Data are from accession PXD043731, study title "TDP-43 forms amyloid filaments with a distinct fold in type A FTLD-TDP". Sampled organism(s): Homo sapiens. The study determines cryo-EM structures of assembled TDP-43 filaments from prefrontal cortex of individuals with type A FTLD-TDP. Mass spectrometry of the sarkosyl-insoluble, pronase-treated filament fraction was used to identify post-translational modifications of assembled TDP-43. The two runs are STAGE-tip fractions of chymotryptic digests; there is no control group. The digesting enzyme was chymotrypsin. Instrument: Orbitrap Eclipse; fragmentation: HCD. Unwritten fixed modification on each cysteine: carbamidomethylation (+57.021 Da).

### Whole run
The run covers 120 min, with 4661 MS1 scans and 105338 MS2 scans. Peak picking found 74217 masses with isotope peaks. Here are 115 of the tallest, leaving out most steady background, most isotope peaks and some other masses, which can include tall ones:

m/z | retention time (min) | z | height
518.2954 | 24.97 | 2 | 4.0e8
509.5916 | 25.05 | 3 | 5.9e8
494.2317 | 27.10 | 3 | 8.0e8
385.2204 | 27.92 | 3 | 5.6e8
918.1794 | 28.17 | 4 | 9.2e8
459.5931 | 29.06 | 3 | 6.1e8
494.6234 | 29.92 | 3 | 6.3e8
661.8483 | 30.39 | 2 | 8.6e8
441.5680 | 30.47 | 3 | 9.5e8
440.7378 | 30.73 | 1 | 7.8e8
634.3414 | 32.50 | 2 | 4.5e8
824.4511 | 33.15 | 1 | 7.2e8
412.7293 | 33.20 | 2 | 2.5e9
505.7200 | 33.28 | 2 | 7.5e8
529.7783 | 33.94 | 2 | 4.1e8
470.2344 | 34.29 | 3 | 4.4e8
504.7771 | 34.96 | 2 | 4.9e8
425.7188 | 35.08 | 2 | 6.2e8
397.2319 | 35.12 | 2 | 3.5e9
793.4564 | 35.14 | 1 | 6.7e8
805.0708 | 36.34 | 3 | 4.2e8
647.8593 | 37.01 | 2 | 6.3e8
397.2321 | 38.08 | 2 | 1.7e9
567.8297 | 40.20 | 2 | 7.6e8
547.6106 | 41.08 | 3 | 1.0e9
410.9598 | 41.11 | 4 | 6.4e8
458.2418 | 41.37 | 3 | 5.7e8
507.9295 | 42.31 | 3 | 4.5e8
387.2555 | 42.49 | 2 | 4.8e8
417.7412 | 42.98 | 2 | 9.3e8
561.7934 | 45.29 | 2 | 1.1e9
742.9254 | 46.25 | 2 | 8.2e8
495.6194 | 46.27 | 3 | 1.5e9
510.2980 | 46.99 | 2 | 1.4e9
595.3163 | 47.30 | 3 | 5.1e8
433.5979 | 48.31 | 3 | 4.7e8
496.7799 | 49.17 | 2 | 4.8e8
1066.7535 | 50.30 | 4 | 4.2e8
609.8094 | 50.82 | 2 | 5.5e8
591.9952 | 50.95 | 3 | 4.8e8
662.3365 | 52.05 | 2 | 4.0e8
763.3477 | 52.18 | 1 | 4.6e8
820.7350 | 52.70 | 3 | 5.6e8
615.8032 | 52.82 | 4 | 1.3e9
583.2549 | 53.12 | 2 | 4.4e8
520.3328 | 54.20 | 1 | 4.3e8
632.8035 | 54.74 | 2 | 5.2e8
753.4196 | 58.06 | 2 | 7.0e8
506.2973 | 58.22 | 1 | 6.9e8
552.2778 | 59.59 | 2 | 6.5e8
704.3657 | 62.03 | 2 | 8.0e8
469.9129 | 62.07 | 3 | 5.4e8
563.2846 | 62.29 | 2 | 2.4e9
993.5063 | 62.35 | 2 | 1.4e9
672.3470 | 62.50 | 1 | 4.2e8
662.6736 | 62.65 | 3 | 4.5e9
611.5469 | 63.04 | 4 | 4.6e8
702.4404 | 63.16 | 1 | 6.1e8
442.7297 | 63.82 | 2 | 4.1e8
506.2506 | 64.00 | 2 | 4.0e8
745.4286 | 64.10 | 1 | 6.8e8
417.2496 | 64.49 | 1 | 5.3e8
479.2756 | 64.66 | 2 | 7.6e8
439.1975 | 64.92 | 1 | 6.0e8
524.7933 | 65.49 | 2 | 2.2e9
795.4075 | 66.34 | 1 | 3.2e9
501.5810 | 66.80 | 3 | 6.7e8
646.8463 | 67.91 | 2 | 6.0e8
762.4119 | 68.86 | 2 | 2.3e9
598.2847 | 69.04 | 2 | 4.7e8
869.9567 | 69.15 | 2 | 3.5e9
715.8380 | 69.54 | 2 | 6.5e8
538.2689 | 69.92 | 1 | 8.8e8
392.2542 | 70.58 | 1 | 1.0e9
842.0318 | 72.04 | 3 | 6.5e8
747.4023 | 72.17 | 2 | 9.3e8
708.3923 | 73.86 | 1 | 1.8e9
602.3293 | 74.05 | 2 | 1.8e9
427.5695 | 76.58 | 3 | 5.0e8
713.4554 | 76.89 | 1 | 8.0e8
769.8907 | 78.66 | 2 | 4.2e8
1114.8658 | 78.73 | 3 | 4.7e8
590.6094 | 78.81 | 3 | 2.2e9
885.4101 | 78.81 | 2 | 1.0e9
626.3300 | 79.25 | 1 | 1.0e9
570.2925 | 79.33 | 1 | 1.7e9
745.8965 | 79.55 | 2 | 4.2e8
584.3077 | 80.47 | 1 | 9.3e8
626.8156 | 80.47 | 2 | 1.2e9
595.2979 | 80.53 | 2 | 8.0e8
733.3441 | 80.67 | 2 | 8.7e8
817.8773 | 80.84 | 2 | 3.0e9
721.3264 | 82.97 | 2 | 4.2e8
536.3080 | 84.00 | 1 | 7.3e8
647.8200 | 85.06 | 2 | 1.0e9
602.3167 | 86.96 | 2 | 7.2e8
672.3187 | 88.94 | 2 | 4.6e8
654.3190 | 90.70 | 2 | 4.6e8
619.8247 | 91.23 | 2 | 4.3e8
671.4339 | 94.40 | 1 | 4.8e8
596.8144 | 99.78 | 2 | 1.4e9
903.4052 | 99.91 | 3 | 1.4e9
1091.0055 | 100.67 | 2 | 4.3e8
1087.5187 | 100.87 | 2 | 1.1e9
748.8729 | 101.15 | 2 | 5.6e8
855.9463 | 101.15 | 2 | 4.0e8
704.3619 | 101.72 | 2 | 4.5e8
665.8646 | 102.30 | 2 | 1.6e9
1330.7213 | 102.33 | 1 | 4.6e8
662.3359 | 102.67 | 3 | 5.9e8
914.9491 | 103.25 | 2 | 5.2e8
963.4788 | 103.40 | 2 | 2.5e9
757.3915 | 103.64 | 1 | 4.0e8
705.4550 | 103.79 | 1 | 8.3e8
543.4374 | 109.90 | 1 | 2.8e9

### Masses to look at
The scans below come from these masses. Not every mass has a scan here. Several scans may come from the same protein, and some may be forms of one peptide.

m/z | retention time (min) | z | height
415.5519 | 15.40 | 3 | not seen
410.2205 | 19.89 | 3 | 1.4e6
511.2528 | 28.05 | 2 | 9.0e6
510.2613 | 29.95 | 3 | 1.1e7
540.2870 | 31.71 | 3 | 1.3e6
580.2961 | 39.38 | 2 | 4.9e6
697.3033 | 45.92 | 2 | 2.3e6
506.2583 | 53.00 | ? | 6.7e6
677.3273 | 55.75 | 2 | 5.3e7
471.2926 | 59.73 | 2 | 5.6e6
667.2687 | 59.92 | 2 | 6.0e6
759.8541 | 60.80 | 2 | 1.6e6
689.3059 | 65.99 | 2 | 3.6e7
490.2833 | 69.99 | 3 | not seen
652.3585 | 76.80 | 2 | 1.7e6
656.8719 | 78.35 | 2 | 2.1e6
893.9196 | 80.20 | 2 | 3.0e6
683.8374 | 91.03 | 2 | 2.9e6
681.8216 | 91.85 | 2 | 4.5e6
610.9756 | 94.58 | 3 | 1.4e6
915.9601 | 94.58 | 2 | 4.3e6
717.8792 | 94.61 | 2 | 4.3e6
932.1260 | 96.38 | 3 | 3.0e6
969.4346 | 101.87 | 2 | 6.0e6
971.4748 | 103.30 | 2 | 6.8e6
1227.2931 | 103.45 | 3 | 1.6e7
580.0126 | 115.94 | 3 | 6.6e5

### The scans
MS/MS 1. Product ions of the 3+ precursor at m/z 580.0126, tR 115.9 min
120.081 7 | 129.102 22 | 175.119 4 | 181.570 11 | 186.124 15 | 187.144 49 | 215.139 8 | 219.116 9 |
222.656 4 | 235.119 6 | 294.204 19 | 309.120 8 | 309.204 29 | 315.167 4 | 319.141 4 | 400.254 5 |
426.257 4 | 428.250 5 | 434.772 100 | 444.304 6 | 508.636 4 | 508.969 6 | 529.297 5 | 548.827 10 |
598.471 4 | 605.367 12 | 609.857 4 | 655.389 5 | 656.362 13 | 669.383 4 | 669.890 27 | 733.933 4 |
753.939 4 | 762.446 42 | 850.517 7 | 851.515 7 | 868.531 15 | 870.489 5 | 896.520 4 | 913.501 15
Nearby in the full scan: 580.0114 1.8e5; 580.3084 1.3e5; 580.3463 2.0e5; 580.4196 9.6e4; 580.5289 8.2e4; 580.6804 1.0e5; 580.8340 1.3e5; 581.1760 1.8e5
Leading candidate: TIGKEIIDPVLDRIR (0.99)
Source protein: Tubulin alpha-4A chain (TUBA4A, P68366)
Matched peaks: 175.12 = y1 | 444.30 = y3 | 222.66 = y3++ | 868.53 = y7 | 434.77 = y7++ | 548.83 = y9++ | 605.37 = y10++ | 669.89 = y11++ | 733.93 = y12++ | 762.45 = y13++ | 508.64 = y13+++ | 215.14 = b2 | 400.25 = b4 | 529.30 = b5 | 870.49 = b8 | 655.39 = y5-NH3 | 850.52 = y7-H2O | 851.52 = y7-NH3 | 426.26 = y7-NH3++ | 753.94 = y13-NH3++ | 187.14 = a2 | 186.12 = internal GK | 315.17 = internal GKE | 428.25 = internal IGKE | 508.97 = y13+++ 13C

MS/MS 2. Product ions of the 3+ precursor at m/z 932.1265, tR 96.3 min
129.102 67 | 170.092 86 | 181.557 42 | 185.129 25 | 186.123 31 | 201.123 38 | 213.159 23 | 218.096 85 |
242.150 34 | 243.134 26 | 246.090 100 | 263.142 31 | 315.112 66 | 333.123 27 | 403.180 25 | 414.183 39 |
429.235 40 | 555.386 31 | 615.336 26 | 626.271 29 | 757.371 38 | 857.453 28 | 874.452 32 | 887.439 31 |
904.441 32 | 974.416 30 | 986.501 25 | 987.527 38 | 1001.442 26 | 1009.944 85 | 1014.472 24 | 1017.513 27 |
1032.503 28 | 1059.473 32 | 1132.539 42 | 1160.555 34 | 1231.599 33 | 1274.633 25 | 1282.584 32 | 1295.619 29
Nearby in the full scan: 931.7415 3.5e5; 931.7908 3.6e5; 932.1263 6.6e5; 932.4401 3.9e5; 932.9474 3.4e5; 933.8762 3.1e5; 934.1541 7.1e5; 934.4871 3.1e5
Leading candidate: NMSVSEKLQDVGNEQFLEEEGKAVL via the M+1 peak (0.90)
Source protein: Threonine synthase-like 1 (THNSL1, Q8IYQ7)
Matched peaks: 874.45 = y8 | 987.53 = y9 | 1274.63 = y23++ | 246.09 = b2 | 333.12 = b3 | 1017.51 = b9 | 1132.54 = b10 | 1231.60 = b11 | 213.16 = y2-H2O | 315.11 = b3-H2O | 414.18 = b4-H2O | 218.10 = a2 | 403.18 = internal SVSE

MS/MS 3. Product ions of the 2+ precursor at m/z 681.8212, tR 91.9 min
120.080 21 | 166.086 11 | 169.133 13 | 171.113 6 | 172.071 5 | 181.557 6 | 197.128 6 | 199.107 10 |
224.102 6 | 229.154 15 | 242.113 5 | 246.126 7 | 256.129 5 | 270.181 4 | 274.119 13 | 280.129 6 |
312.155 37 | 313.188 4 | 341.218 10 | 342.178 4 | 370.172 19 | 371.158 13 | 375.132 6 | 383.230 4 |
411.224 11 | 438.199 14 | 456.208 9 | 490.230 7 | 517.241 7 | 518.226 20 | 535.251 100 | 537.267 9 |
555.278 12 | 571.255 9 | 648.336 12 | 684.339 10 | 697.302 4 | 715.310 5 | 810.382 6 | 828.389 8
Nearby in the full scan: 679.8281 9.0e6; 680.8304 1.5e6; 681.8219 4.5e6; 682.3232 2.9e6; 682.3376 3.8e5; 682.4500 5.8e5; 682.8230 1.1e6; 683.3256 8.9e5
Leading candidate: GSPVDVCIPTGNF (0.99)
Source protein: Threonine synthase-like 1 (THNSL1, Q8IYQ7)
Matched peaks: 166.09 = y1 | 280.13 = y2 | 438.20 = y4 | 535.25 = y5 | 648.34 = y6 | 242.11 = b3 | 456.21 = b5 | 555.28 = b6 | 715.31 = b7 | 828.39 = b8 | 517.24 = y5-H2O | 518.23 = y5-NH3 | 224.10 = b3-H2O | 537.27 = b6-H2O | 697.30 = b7-H2O | 810.38 = b8-H2O | 169.13 = internal PV-CO | 171.11 = internal PT-CO | 172.07 = internal GN | 197.13 = internal PV | 199.11 = internal PT | 246.13 = internal CI-CO | 256.13 = internal PTG | 274.12 = internal CI | 312.16 = internal PVD | 370.17 = internal PTGN | 375.13 = internal DVC | 411.22 = internal PVDV | 571.26 = internal PVDVC | 684.34 = internal PVDVCI | 120.08 = F immonium

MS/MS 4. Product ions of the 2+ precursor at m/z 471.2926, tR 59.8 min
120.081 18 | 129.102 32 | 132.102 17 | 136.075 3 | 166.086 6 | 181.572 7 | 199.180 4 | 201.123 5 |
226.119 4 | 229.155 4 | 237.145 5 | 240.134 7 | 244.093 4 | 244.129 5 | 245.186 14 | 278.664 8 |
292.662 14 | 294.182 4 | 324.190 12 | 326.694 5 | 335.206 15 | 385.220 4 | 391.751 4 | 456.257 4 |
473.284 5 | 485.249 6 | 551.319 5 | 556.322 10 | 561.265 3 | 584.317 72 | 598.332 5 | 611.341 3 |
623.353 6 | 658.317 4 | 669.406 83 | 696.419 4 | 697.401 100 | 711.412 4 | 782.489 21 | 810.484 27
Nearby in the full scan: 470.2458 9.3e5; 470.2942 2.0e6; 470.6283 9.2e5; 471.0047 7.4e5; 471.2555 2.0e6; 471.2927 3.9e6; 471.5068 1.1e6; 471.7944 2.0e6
Leading candidate: VERAQILL (0.95)
Source protein: Threonine synthase-like 1 (THNSL1, Q8IYQ7)
Matched peaks: 132.10 = y1 | 245.19 = y2 | 385.22 = b3 | 456.26 = b4 | 584.32 = b5 | 292.66 = b5++ | 697.40 = b6 | 810.48 = b7 | 201.12 = a2 | 556.32 = a5 | 669.41 = a6 | 782.49 = a7 | 485.25 = internal ERAQ

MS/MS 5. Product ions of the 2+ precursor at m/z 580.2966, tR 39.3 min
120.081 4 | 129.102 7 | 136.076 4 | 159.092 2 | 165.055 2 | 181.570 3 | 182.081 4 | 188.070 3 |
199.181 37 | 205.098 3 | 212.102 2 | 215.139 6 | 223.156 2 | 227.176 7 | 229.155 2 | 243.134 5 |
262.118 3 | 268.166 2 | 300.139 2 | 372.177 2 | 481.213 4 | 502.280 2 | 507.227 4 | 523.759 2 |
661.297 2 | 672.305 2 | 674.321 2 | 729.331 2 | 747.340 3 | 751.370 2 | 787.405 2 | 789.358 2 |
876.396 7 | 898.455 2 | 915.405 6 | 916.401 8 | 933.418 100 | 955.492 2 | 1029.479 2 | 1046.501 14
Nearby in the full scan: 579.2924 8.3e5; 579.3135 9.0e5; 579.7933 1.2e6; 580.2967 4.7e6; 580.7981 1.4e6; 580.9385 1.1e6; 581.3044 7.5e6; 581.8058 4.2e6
Leading candidate: IIGSQRENGW (0.99)
Source protein: Threonine synthase-like 1 (THNSL1, Q8IYQ7)
Matched peaks: 205.10 = y1 | 262.12 = y2 | 661.30 = y5 | 789.36 = y6 | 876.40 = y7 | 933.42 = y8 | 1046.50 = y9 | 523.76 = y9++ | 227.18 = b2 | 955.49 = b9 | 915.41 = y8-H2O | 916.40 = y8-NH3 | 1029.48 = y9-NH3 | 199.18 = a2 | 159.09 = W immonium

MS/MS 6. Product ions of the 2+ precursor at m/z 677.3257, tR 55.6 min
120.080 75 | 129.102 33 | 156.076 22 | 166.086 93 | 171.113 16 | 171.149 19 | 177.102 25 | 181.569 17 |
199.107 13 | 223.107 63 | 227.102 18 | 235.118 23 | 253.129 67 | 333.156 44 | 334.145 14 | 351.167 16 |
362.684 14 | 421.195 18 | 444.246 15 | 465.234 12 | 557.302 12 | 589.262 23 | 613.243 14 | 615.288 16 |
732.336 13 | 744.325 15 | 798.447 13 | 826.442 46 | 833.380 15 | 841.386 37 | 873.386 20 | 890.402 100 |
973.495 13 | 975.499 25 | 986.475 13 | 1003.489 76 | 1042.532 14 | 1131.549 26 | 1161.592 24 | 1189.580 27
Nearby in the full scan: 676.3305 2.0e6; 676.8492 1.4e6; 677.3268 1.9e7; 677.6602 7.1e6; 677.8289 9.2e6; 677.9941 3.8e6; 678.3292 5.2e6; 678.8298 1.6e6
Leading candidate: KLSDQCTGLQGF (0.99)
Source protein: Tubulin alpha-4A chain (TUBA4A, P68366)
Matched peaks: 166.09 = y1 | 223.11 = y2 | 351.17 = y3 | 444.25 = b4 | 732.34 = b6 | 833.38 = b7 | 890.40 = b8 | 1003.49 = b9 | 1131.55 = b10 | 333.16 = y3-H2O | 873.39 = b8-NH3 | 975.50 = a9 | 171.11 = internal GL | 120.08 = F immonium

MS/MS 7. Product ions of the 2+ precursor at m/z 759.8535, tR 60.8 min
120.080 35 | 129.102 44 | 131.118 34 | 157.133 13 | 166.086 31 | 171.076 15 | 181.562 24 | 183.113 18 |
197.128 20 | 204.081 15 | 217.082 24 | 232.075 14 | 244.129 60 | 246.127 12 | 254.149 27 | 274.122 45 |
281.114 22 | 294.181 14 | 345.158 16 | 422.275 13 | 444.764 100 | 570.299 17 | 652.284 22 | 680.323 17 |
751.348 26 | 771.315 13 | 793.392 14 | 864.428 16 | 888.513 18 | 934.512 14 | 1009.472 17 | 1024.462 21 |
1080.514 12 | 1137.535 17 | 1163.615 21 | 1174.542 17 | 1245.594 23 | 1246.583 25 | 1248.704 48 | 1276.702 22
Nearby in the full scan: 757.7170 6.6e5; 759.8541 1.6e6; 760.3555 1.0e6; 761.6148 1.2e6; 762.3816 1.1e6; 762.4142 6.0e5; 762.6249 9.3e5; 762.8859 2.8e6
Leading candidate: ICASNQNHVLTDF (0.99)
Source protein: Threonine synthase-like 1 (THNSL1, Q8IYQ7)
Matched peaks: 166.09 = y1 | 281.11 = y2 | 1174.54 = y10 | 1245.59 = y11 | 274.12 = b2 | 345.16 = b3 | 1024.46 = b9 | 1137.54 = b10 | 771.32 = b7-NH3 | 246.13 = a2 | 751.35 = precursor-NH3++ | 120.08 = F immonium

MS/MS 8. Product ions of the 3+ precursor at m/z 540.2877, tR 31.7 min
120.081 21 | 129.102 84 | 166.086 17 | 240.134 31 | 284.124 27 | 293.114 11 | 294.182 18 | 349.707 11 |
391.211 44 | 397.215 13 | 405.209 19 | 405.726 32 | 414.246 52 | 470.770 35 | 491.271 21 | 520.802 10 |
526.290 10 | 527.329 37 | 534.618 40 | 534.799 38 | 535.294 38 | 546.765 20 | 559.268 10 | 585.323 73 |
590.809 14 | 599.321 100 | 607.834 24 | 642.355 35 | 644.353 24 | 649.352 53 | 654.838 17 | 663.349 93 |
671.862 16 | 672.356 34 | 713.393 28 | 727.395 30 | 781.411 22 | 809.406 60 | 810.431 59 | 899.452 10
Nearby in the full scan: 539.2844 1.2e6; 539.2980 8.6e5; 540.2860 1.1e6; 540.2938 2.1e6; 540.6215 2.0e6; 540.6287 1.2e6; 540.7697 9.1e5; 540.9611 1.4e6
Leading candidate: LERCIHPADIPAAR (0.99)
Source protein: Threonine synthase-like 1 (THNSL1, Q8IYQ7)
Matched peaks: 414.25 = y4 | 527.33 = y5 | 642.36 = y6 | 713.39 = y7 | 405.73 = y8++ | 559.27 = b4 | 809.41 = b6 | 405.21 = b6++ | 546.77 = b9++ | 397.22 = y4-NH3 | 781.41 = a6 | 240.13 = internal PAA | 284.12 = internal PAD

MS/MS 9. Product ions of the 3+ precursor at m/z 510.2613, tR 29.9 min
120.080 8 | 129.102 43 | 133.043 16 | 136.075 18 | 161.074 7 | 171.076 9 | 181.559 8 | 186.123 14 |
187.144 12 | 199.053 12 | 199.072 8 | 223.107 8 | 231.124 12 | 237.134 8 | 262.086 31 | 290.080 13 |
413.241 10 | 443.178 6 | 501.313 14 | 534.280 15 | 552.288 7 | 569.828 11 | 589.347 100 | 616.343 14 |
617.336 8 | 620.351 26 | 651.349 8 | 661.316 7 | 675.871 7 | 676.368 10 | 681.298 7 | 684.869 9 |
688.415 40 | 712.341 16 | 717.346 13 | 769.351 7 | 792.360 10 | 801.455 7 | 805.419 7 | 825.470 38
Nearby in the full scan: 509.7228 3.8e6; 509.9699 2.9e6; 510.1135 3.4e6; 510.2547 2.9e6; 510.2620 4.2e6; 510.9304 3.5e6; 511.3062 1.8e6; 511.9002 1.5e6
Leading candidate: CETGAGKHVPRAVF (0.90)
Source protein: Tubulin alpha-4A chain (TUBA4A, P68366)
Matched peaks: 589.35 = y5 | 688.42 = y6 | 825.47 = y7 | 413.24 = y7++ | 569.83 = y11++ | 620.35 = y12++ | 684.87 = y13++ | 290.08 = b2 | 675.87 = y13-H2O++ | 133.04 = a1 | 262.09 = a2 | 186.12 = internal GK | 237.13 = internal HV | 120.08 = F immonium | 676.37 = y13-H2O++ 13C

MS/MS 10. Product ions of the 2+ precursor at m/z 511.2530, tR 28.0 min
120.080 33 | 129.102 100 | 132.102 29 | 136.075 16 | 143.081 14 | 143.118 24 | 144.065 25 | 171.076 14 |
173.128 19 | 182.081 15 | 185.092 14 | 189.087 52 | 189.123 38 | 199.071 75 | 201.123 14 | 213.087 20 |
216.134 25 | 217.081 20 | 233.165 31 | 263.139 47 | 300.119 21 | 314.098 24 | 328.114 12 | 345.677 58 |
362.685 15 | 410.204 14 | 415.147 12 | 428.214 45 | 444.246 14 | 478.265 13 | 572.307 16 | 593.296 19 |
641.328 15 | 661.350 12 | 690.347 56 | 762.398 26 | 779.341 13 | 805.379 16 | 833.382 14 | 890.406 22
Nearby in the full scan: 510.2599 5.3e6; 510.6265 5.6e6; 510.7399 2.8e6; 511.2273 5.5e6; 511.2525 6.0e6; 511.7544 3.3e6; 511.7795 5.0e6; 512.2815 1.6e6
Relative to scan 6, the neutral mass is about 332.15 Da lighter. Recurring here: that scan's b4, b7 and b8.
Leading candidate: KLSDQCTGL (0.85)
Source protein: Tubulin alpha-4A chain (TUBA4A, P68366)
Matched peaks: 132.10 = y1 | 189.12 = y2 | 444.25 = b4 | 572.31 = b5 | 833.38 = b7 | 890.41 = b8

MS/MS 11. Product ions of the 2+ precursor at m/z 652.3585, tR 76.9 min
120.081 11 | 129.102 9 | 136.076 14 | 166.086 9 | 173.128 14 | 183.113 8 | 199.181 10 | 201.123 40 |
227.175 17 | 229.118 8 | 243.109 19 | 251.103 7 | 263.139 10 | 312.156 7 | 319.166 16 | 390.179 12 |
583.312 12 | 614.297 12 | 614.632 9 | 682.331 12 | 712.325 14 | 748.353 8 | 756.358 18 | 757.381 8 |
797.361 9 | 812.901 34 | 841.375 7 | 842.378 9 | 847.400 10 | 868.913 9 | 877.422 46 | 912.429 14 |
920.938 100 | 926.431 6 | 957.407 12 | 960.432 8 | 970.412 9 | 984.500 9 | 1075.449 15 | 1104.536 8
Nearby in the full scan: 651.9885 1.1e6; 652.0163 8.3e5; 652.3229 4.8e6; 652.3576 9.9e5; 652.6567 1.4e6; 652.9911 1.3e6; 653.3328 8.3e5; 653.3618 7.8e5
Leading candidate: ILVATSGDTGSAVL (0.25)
Source protein: Threonine synthase-like 1 (THNSL1, Q8IYQ7), if the peptide is right
Matched peaks: 227.18 = b2 | 984.50 = b11-H2O | 199.18 = a2

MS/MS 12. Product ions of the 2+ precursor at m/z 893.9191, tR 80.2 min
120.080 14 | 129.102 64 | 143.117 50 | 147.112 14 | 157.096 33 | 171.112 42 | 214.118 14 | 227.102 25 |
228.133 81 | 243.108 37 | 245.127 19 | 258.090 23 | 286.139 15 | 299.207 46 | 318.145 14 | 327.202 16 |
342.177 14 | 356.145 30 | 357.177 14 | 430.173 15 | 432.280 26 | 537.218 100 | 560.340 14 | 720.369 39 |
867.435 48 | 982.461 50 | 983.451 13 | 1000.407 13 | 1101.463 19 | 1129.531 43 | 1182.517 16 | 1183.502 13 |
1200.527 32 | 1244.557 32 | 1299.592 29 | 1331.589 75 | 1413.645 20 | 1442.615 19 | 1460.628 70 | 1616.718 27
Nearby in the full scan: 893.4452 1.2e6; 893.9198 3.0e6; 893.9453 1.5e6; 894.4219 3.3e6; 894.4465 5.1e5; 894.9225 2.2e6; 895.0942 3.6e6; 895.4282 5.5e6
Leading candidate: AVGVESDFDFCQTAIK (0.99)
Source protein: Threonine synthase-like 1 (THNSL1, Q8IYQ7)
Matched peaks: 147.11 = y1 | 432.28 = y4 | 560.34 = y5 | 720.37 = y6 | 867.44 = y7 | 982.46 = y8 | 1129.53 = y9 | 1244.56 = y10 | 1331.59 = y11 | 1460.63 = y12 | 1616.72 = y14 | 171.11 = b2 | 228.13 = b3 | 327.20 = b4 | 129.10 = y1-H2O | 1442.62 = y12-H2O | 143.12 = a2 | 299.21 = a4 | 157.10 = internal VG | 286.14 = internal GVE | 120.08 = F immonium

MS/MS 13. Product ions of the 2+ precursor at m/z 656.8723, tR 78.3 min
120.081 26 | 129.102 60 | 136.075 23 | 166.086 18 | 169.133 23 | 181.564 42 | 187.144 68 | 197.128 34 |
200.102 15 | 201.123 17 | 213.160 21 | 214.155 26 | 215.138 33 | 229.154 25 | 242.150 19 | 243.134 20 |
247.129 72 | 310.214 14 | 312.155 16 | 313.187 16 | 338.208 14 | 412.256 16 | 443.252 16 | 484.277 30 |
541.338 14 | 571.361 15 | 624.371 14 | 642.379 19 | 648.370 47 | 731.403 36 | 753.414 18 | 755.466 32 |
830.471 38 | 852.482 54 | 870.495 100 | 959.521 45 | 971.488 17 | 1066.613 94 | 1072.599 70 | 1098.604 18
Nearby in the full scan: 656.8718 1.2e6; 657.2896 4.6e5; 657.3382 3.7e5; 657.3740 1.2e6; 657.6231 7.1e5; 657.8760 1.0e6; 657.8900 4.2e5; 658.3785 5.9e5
Against scan 1, the neutral mass is about 425.29 Da lighter. Shared peaks include scan 1's b2 and b8. Moved by the same mass: that scan's y7 to 443.25 (y4 here).
Leading candidate: TIGKEIIDPVLD (0.99)
Source protein: Tubulin alpha-4A chain (TUBA4A, P68366)
Matched peaks: 247.13 = y2 | 443.25 = y4 | 1098.60 = y10 | 215.14 = b2 | 642.38 = b6 | 755.47 = b7 | 870.50 = b8 | 484.28 = b9++ | 1066.61 = b10 | 197.13 = b2-H2O | 624.37 = b6-H2O | 852.48 = b8-H2O | 187.14 = a2 | 213.16 = internal VL | 243.13 = internal EI | 310.21 = internal PVL | 312.16 = internal DPV

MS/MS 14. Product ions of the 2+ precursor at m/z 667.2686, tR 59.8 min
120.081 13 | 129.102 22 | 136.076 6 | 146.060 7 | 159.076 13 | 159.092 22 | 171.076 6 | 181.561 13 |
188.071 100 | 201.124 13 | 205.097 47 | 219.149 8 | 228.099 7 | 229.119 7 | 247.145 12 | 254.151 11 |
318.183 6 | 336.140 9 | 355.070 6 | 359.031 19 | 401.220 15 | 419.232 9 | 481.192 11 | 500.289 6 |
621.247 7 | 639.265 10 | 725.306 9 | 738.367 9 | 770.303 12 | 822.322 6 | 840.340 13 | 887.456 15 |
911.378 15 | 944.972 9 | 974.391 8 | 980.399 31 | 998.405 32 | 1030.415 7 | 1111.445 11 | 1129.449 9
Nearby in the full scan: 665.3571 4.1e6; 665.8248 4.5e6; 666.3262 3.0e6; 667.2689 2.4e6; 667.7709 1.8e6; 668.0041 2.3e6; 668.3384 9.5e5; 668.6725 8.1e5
Leading candidate: TGSNPMHDASMW (0.99)
Source protein: Threonine synthase-like 1 (THNSL1, Q8IYQ7)
Matched peaks: 205.10 = y1 | 336.14 = y2 | 974.39 = y8 | 159.08 = b2 | 725.31 = b7 | 840.34 = b8 | 911.38 = b9 | 998.41 = b10 | 1129.45 = b11 | 228.10 = b3-H2O | 822.32 = b8-H2O | 980.40 = b10-H2O | 1111.45 = b11-H2O | 481.19 = internal PMHD | 159.09 = W immonium

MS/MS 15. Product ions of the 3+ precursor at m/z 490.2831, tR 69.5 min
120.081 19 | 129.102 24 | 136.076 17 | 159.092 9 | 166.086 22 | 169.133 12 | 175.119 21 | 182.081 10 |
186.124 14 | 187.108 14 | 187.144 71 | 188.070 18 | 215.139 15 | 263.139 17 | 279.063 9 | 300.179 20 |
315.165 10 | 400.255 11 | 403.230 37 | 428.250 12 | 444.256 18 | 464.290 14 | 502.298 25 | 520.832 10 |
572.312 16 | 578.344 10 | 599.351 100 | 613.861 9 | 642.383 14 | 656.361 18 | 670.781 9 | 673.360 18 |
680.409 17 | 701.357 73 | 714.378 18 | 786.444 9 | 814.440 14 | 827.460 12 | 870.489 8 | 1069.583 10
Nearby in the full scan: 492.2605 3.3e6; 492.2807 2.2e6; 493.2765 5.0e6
Against scan 13, this peptide measures about 156.10 Da heavier. Recurring here: that scan's b2, b6 and b8. Shifted by that mass: scan 13's y2 to 403.23 (y3 here), y4 to 599.35 (y5 here).
Leading candidate: TIGKEIIDPVLDR (0.99)
Source protein: Tubulin alpha-4A chain (TUBA4A, P68366)
Matched peaks: 175.12 = y1 | 403.23 = y3 | 502.30 = y4 | 599.35 = y5 | 300.18 = y5++ | 714.38 = y6 | 827.46 = y7 | 1069.58 = y9 | 215.14 = b2 | 400.26 = b4 | 642.38 = b6 | 870.49 = b8 | 187.14 = a2 | 186.12 = internal GK | 315.17 = internal GKE | 428.25 = internal IGKE

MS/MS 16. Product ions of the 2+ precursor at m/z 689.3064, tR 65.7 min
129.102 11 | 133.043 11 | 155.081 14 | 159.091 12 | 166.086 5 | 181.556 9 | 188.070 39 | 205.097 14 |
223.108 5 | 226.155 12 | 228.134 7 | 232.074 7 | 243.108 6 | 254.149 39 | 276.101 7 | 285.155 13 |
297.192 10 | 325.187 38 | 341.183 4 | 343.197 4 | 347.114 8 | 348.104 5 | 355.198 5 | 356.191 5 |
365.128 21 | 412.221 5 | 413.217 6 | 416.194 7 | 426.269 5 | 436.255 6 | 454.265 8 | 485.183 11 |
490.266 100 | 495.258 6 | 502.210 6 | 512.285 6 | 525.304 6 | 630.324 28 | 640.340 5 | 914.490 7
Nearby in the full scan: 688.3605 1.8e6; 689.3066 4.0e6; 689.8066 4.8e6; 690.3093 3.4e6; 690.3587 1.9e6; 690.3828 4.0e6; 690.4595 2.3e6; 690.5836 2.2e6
Leading candidate: VGQAGVQMGNACW (0.99)
Source protein: Tubulin alpha-4A chain (TUBA4A, P68366)
Matched peaks: 205.10 = y1 | 365.13 = y2 | 285.16 = b3 | 356.19 = b4 | 413.22 = b5 | 512.29 = b6 | 640.34 = b7 | 347.11 = y2-H2O | 495.26 = b6-NH3 | 129.10 = a2 | 133.04 = C(cam) immonium | 159.09 = W immonium

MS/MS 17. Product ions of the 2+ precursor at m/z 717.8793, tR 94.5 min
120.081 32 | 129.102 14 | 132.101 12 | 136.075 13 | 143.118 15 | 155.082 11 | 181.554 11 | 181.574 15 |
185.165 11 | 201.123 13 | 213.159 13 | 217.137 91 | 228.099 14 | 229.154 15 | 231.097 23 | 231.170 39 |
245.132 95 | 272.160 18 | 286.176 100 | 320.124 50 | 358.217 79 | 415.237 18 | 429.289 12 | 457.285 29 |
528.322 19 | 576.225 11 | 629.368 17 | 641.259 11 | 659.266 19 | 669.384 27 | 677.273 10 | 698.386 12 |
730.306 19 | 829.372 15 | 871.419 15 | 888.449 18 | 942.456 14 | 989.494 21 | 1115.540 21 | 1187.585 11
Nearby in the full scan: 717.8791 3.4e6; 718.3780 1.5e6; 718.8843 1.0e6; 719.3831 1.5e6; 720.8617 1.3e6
Leading candidate: MILVATSGDTGSAVL (0.99)
Source protein: Threonine synthase-like 1 (THNSL1, Q8IYQ7)
Matched peaks: 132.10 = y1 | 231.17 = y2 | 245.13 = b2 | 358.22 = b3 | 457.29 = b4 | 528.32 = b5 | 629.37 = b6 | 888.45 = b9 | 989.49 = b10 | 213.16 = y2-H2O | 698.39 = b7-H2O | 1115.54 = b12-H2O | 217.14 = a2 | 429.29 = a4 | 272.16 = internal VAT

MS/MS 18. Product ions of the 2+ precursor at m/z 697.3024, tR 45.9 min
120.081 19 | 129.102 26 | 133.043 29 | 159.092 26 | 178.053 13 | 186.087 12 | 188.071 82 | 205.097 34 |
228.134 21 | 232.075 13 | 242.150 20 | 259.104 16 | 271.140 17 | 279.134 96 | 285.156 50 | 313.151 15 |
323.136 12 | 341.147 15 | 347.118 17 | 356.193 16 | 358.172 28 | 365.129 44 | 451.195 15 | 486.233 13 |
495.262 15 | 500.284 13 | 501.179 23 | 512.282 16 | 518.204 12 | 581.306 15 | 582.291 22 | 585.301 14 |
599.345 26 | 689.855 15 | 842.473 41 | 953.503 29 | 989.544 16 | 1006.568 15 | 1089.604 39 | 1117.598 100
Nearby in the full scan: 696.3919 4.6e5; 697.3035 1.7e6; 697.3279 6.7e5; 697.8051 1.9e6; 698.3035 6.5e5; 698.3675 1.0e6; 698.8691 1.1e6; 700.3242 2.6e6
Relative to scan 16, the neutral mass is about 15.99 Da heavier. The peaks in common include scan 16's b3, b4, b6, y1 and y2.
Leading candidate: VGQAGVQM(+15.99)GNACW (0.90)
Source protein: Tubulin alpha-4A chain (TUBA4A, P68366)
Matched peaks: 205.10 = y1 | 365.13 = y2 | 285.16 = b3 | 356.19 = b4 | 512.28 = b6 | 347.12 = y2-H2O | 129.10 = a2 | 228.13 = internal AGV | 133.04 = C(cam) immonium | 159.09 = W immonium

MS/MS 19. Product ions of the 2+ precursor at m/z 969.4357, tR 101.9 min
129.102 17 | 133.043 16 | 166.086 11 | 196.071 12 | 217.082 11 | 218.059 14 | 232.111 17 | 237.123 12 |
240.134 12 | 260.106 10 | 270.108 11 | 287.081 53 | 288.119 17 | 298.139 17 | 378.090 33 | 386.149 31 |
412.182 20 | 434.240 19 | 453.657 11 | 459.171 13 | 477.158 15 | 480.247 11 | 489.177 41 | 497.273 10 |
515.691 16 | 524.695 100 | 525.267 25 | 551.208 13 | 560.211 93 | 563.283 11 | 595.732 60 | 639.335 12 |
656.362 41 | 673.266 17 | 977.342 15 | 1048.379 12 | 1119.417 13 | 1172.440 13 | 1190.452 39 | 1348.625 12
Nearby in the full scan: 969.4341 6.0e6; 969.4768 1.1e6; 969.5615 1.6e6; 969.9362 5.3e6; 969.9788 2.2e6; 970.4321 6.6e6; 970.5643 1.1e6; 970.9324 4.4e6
Leading candidate: GCCVIDVDDDILEKTW (0.90)
Source protein: Threonine synthase-like 1 (THNSL1, Q8IYQ7)
Matched peaks: 434.24 = y3 | 563.28 = y4 | 1348.63 = y11 | 218.06 = b2 | 378.09 = b3 | 477.16 = b4 | 133.04 = C(cam) immonium
Probably co-isolated: QCCPTSDGAAAAILASEAF/2 at m/z 970.43, with 166.09 = y1 | 237.12 = y2 | 977.34 = b9 | 1048.38 = b10 | 1119.42 = b11 | 1190.45 = b12

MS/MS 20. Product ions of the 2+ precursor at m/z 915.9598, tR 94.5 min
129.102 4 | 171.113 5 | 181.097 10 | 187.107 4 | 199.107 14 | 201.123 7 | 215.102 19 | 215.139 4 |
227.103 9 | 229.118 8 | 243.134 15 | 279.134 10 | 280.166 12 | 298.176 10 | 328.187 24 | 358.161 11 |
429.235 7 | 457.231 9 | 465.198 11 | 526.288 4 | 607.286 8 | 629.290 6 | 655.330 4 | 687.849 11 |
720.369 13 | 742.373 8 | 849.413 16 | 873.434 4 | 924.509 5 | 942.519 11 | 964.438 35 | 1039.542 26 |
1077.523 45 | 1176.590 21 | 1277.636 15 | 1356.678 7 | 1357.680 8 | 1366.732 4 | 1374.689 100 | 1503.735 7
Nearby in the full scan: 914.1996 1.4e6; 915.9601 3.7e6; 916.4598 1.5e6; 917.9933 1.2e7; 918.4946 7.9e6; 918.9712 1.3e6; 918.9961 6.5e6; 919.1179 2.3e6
Leading candidate: VDLEPTVIDEIRN(+0.98)GPY (0.98)
Source protein: Tubulin alpha-4A chain (TUBA4A, P68366)
Matched peaks: 279.13 = y2 | 607.29 = y5 | 720.37 = y6 | 849.41 = y7 | 964.44 = y8 | 1077.52 = y9 | 1176.59 = y10 | 1277.64 = y11 | 1374.69 = y12 | 687.85 = y12++ | 1503.74 = y13 | 215.10 = b2 | 328.19 = b3 | 457.23 = b4 | 655.33 = b6 | 1356.68 = y12-H2O | 187.11 = a2 | 429.24 = a4 | 171.11 = internal PT-CO | 181.10 = internal PT-H2O | 199.11 = internal PT | 201.12 = internal TV | 215.14 = internal LE-CO | 227.10 = internal EP | 229.12 = internal DL | 243.13 = internal LE | 280.17 = internal PTV-H2O | 298.18 = internal PTV | 358.16 = internal DLE | 526.29 = internal PTVID | 1357.68 = y12-H2O 13C

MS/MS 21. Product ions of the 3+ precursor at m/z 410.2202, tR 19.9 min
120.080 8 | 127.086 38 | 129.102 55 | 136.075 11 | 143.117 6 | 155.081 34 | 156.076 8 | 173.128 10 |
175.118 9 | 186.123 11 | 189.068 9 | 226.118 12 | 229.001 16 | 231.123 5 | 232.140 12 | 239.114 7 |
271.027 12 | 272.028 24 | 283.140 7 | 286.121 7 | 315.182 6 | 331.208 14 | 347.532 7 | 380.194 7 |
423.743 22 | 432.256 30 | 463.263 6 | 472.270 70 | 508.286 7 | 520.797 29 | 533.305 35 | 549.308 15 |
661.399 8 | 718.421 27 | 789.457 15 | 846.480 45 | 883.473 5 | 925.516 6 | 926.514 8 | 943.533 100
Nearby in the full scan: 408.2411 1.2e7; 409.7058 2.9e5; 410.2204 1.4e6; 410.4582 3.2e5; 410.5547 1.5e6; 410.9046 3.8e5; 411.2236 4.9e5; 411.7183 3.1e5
Leading candidate: MGPPGAGKTTVGR (0.99)
Source protein: Threonine synthase-like 1 (THNSL1, Q8IYQ7)
Matched peaks: 175.12 = y1 | 232.14 = y2 | 331.21 = y3 | 432.26 = y4 | 533.31 = y5 | 661.40 = y6 | 718.42 = y7 | 789.46 = y8 | 846.48 = y9 | 423.74 = y9++ | 943.53 = y10 | 472.27 = y10++ | 315.18 = y10+++ | 520.80 = y11++ | 347.53 = y11+++ | 549.31 = y12++ | 189.07 = b2 | 286.12 = b3 | 925.52 = y10-H2O | 926.51 = y10-NH3 | 463.26 = y10-H2O++ | 127.09 = internal GP-CO | 155.08 = internal GP | 186.12 = internal GK | 226.12 = internal PGA | 283.14 = internal PGAG | 380.19 = internal PPGAG | 508.29 = internal PPGAGK

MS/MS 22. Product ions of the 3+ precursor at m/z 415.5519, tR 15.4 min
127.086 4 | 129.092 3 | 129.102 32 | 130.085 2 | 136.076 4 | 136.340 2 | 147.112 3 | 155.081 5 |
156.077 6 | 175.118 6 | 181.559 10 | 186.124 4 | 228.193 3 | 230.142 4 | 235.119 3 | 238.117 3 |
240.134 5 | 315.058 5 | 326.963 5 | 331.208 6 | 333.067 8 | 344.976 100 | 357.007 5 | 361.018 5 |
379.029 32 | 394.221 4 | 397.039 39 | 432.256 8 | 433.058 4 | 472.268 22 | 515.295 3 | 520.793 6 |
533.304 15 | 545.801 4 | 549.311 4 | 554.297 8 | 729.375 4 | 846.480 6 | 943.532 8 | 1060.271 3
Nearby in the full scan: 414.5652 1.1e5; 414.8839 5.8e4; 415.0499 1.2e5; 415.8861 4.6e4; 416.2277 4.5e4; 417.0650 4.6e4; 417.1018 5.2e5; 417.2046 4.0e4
Compared with scan 21, this peptide measures about 16.00 Da heavier. The peaks in common include that scan's y3, y4, y5, y9, y10, y10++, y11++ and y12++.
Leading candidate: M(+15.99)GPPGAGKTTVGR (0.98)
Source protein: Threonine synthase-like 1 (THNSL1, Q8IYQ7)
Matched peaks: 175.12 = y1 | 331.21 = y3 | 432.26 = y4 | 533.30 = y5 | 846.48 = y9 | 943.53 = y10 | 472.27 = y10++ | 520.79 = y11++ | 549.31 = y12++ | 515.30 = y5-H2O | 238.12 = b3-CH4SO | 394.22 = precursor-CH4SO+++

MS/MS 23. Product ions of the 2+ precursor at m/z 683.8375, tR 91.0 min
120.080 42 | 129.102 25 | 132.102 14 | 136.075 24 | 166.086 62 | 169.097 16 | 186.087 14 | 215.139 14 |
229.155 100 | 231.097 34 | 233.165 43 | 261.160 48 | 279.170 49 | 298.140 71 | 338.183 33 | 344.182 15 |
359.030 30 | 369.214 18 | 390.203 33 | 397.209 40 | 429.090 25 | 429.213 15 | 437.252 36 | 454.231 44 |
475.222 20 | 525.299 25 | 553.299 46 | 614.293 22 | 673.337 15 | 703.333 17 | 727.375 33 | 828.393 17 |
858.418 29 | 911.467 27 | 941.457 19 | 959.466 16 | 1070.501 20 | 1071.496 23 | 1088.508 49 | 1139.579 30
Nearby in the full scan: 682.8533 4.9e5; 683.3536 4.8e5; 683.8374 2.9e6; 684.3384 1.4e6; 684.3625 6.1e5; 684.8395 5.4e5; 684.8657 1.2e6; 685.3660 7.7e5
Leading candidate: ANKDGQLMTELF (0.99)
Source protein: Threonine synthase-like 1 (THNSL1, Q8IYQ7)
Matched peaks: 166.09 = y1 | 279.17 = y2 | 186.09 = b2 | 429.21 = b4 | 614.29 = b6 | 727.38 = b7 | 858.42 = b8 | 959.47 = b9 | 1088.51 = b10 | 261.16 = y2-H2O | 390.20 = y3-H2O | 941.46 = b9-H2O | 1070.50 = b10-H2O | 344.18 = internal TEL | 475.22 = internal LMTE | 120.08 = F immonium | 1071.50 = b10-H2O 13C

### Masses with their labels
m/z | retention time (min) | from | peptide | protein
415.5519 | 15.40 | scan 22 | M(+15.99)GPPGAGKTTVGR | THNSL1
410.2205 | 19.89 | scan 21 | MGPPGAGKTTVGR | THNSL1
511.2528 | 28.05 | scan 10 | KLSDQCTGL | TUBA4A
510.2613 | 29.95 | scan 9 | CETGAGKHVPRAVF | TUBA4A
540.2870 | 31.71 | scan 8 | LERCIHPADIPAAR | THNSL1
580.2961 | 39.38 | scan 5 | IIGSQRENGW | THNSL1
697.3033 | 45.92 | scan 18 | VGQAGVQM(+15.99)GNACW | TUBA4A
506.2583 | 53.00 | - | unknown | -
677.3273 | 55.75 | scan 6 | KLSDQCTGLQGF | TUBA4A
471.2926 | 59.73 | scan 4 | VERAQILL | THNSL1
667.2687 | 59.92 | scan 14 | TGSNPMHDASMW | THNSL1
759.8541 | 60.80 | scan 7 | ICASNQNHVLTDF | THNSL1
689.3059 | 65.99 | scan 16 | VGQAGVQMGNACW | TUBA4A
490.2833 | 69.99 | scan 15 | TIGKEIIDPVLDR | TUBA4A
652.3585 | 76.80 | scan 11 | ILVATSGDTGSAVL (only a guess) | THNSL1, if the peptide is right
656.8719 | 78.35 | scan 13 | TIGKEIIDPVLD | TUBA4A
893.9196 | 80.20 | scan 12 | AVGVESDFDFCQTAIK | THNSL1
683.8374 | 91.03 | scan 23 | ANKDGQLMTELF | THNSL1
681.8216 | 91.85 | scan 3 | GSPVDVCIPTGNF | THNSL1
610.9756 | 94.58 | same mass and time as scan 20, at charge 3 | VDLEPTVIDEIRN(+0.98)GPY | TUBA4A
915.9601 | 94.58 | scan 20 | VDLEPTVIDEIRN(+0.98)GPY | TUBA4A
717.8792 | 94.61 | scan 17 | MILVATSGDTGSAVL | THNSL1
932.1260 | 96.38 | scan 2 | NMSVSEKLQDVGNEQFLEEEGKAVL via the M+1 peak | THNSL1
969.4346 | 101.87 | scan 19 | GCCVIDVDDDILEKTW | THNSL1
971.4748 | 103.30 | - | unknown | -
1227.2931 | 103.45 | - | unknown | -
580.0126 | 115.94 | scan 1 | TIGKEIIDPVLDRIR | TUBA4A

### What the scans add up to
- Scans 1, 6, 9, 10, 13, 15, 16, 18 and 20: 8 peptides of Tubulin alpha-4A chain (TUBA4A, P68366). These scans cover residues 9-21, 54-83 and 109-135 of its 448 residues.
- Scans 2, 3, 4, 5, 7, 8, 12, 14, 17, 19, 21, 22 and 23: 12 peptides of Threonine synthase-like 1 (THNSL1, Q8IYQ7). These scans cover residues 61-73, 80-120, 132-143, 289-309, 373-387, 420-445, 499-511, 531-543 and 580-591 of its 743 residues. Scan 11 may belong here too.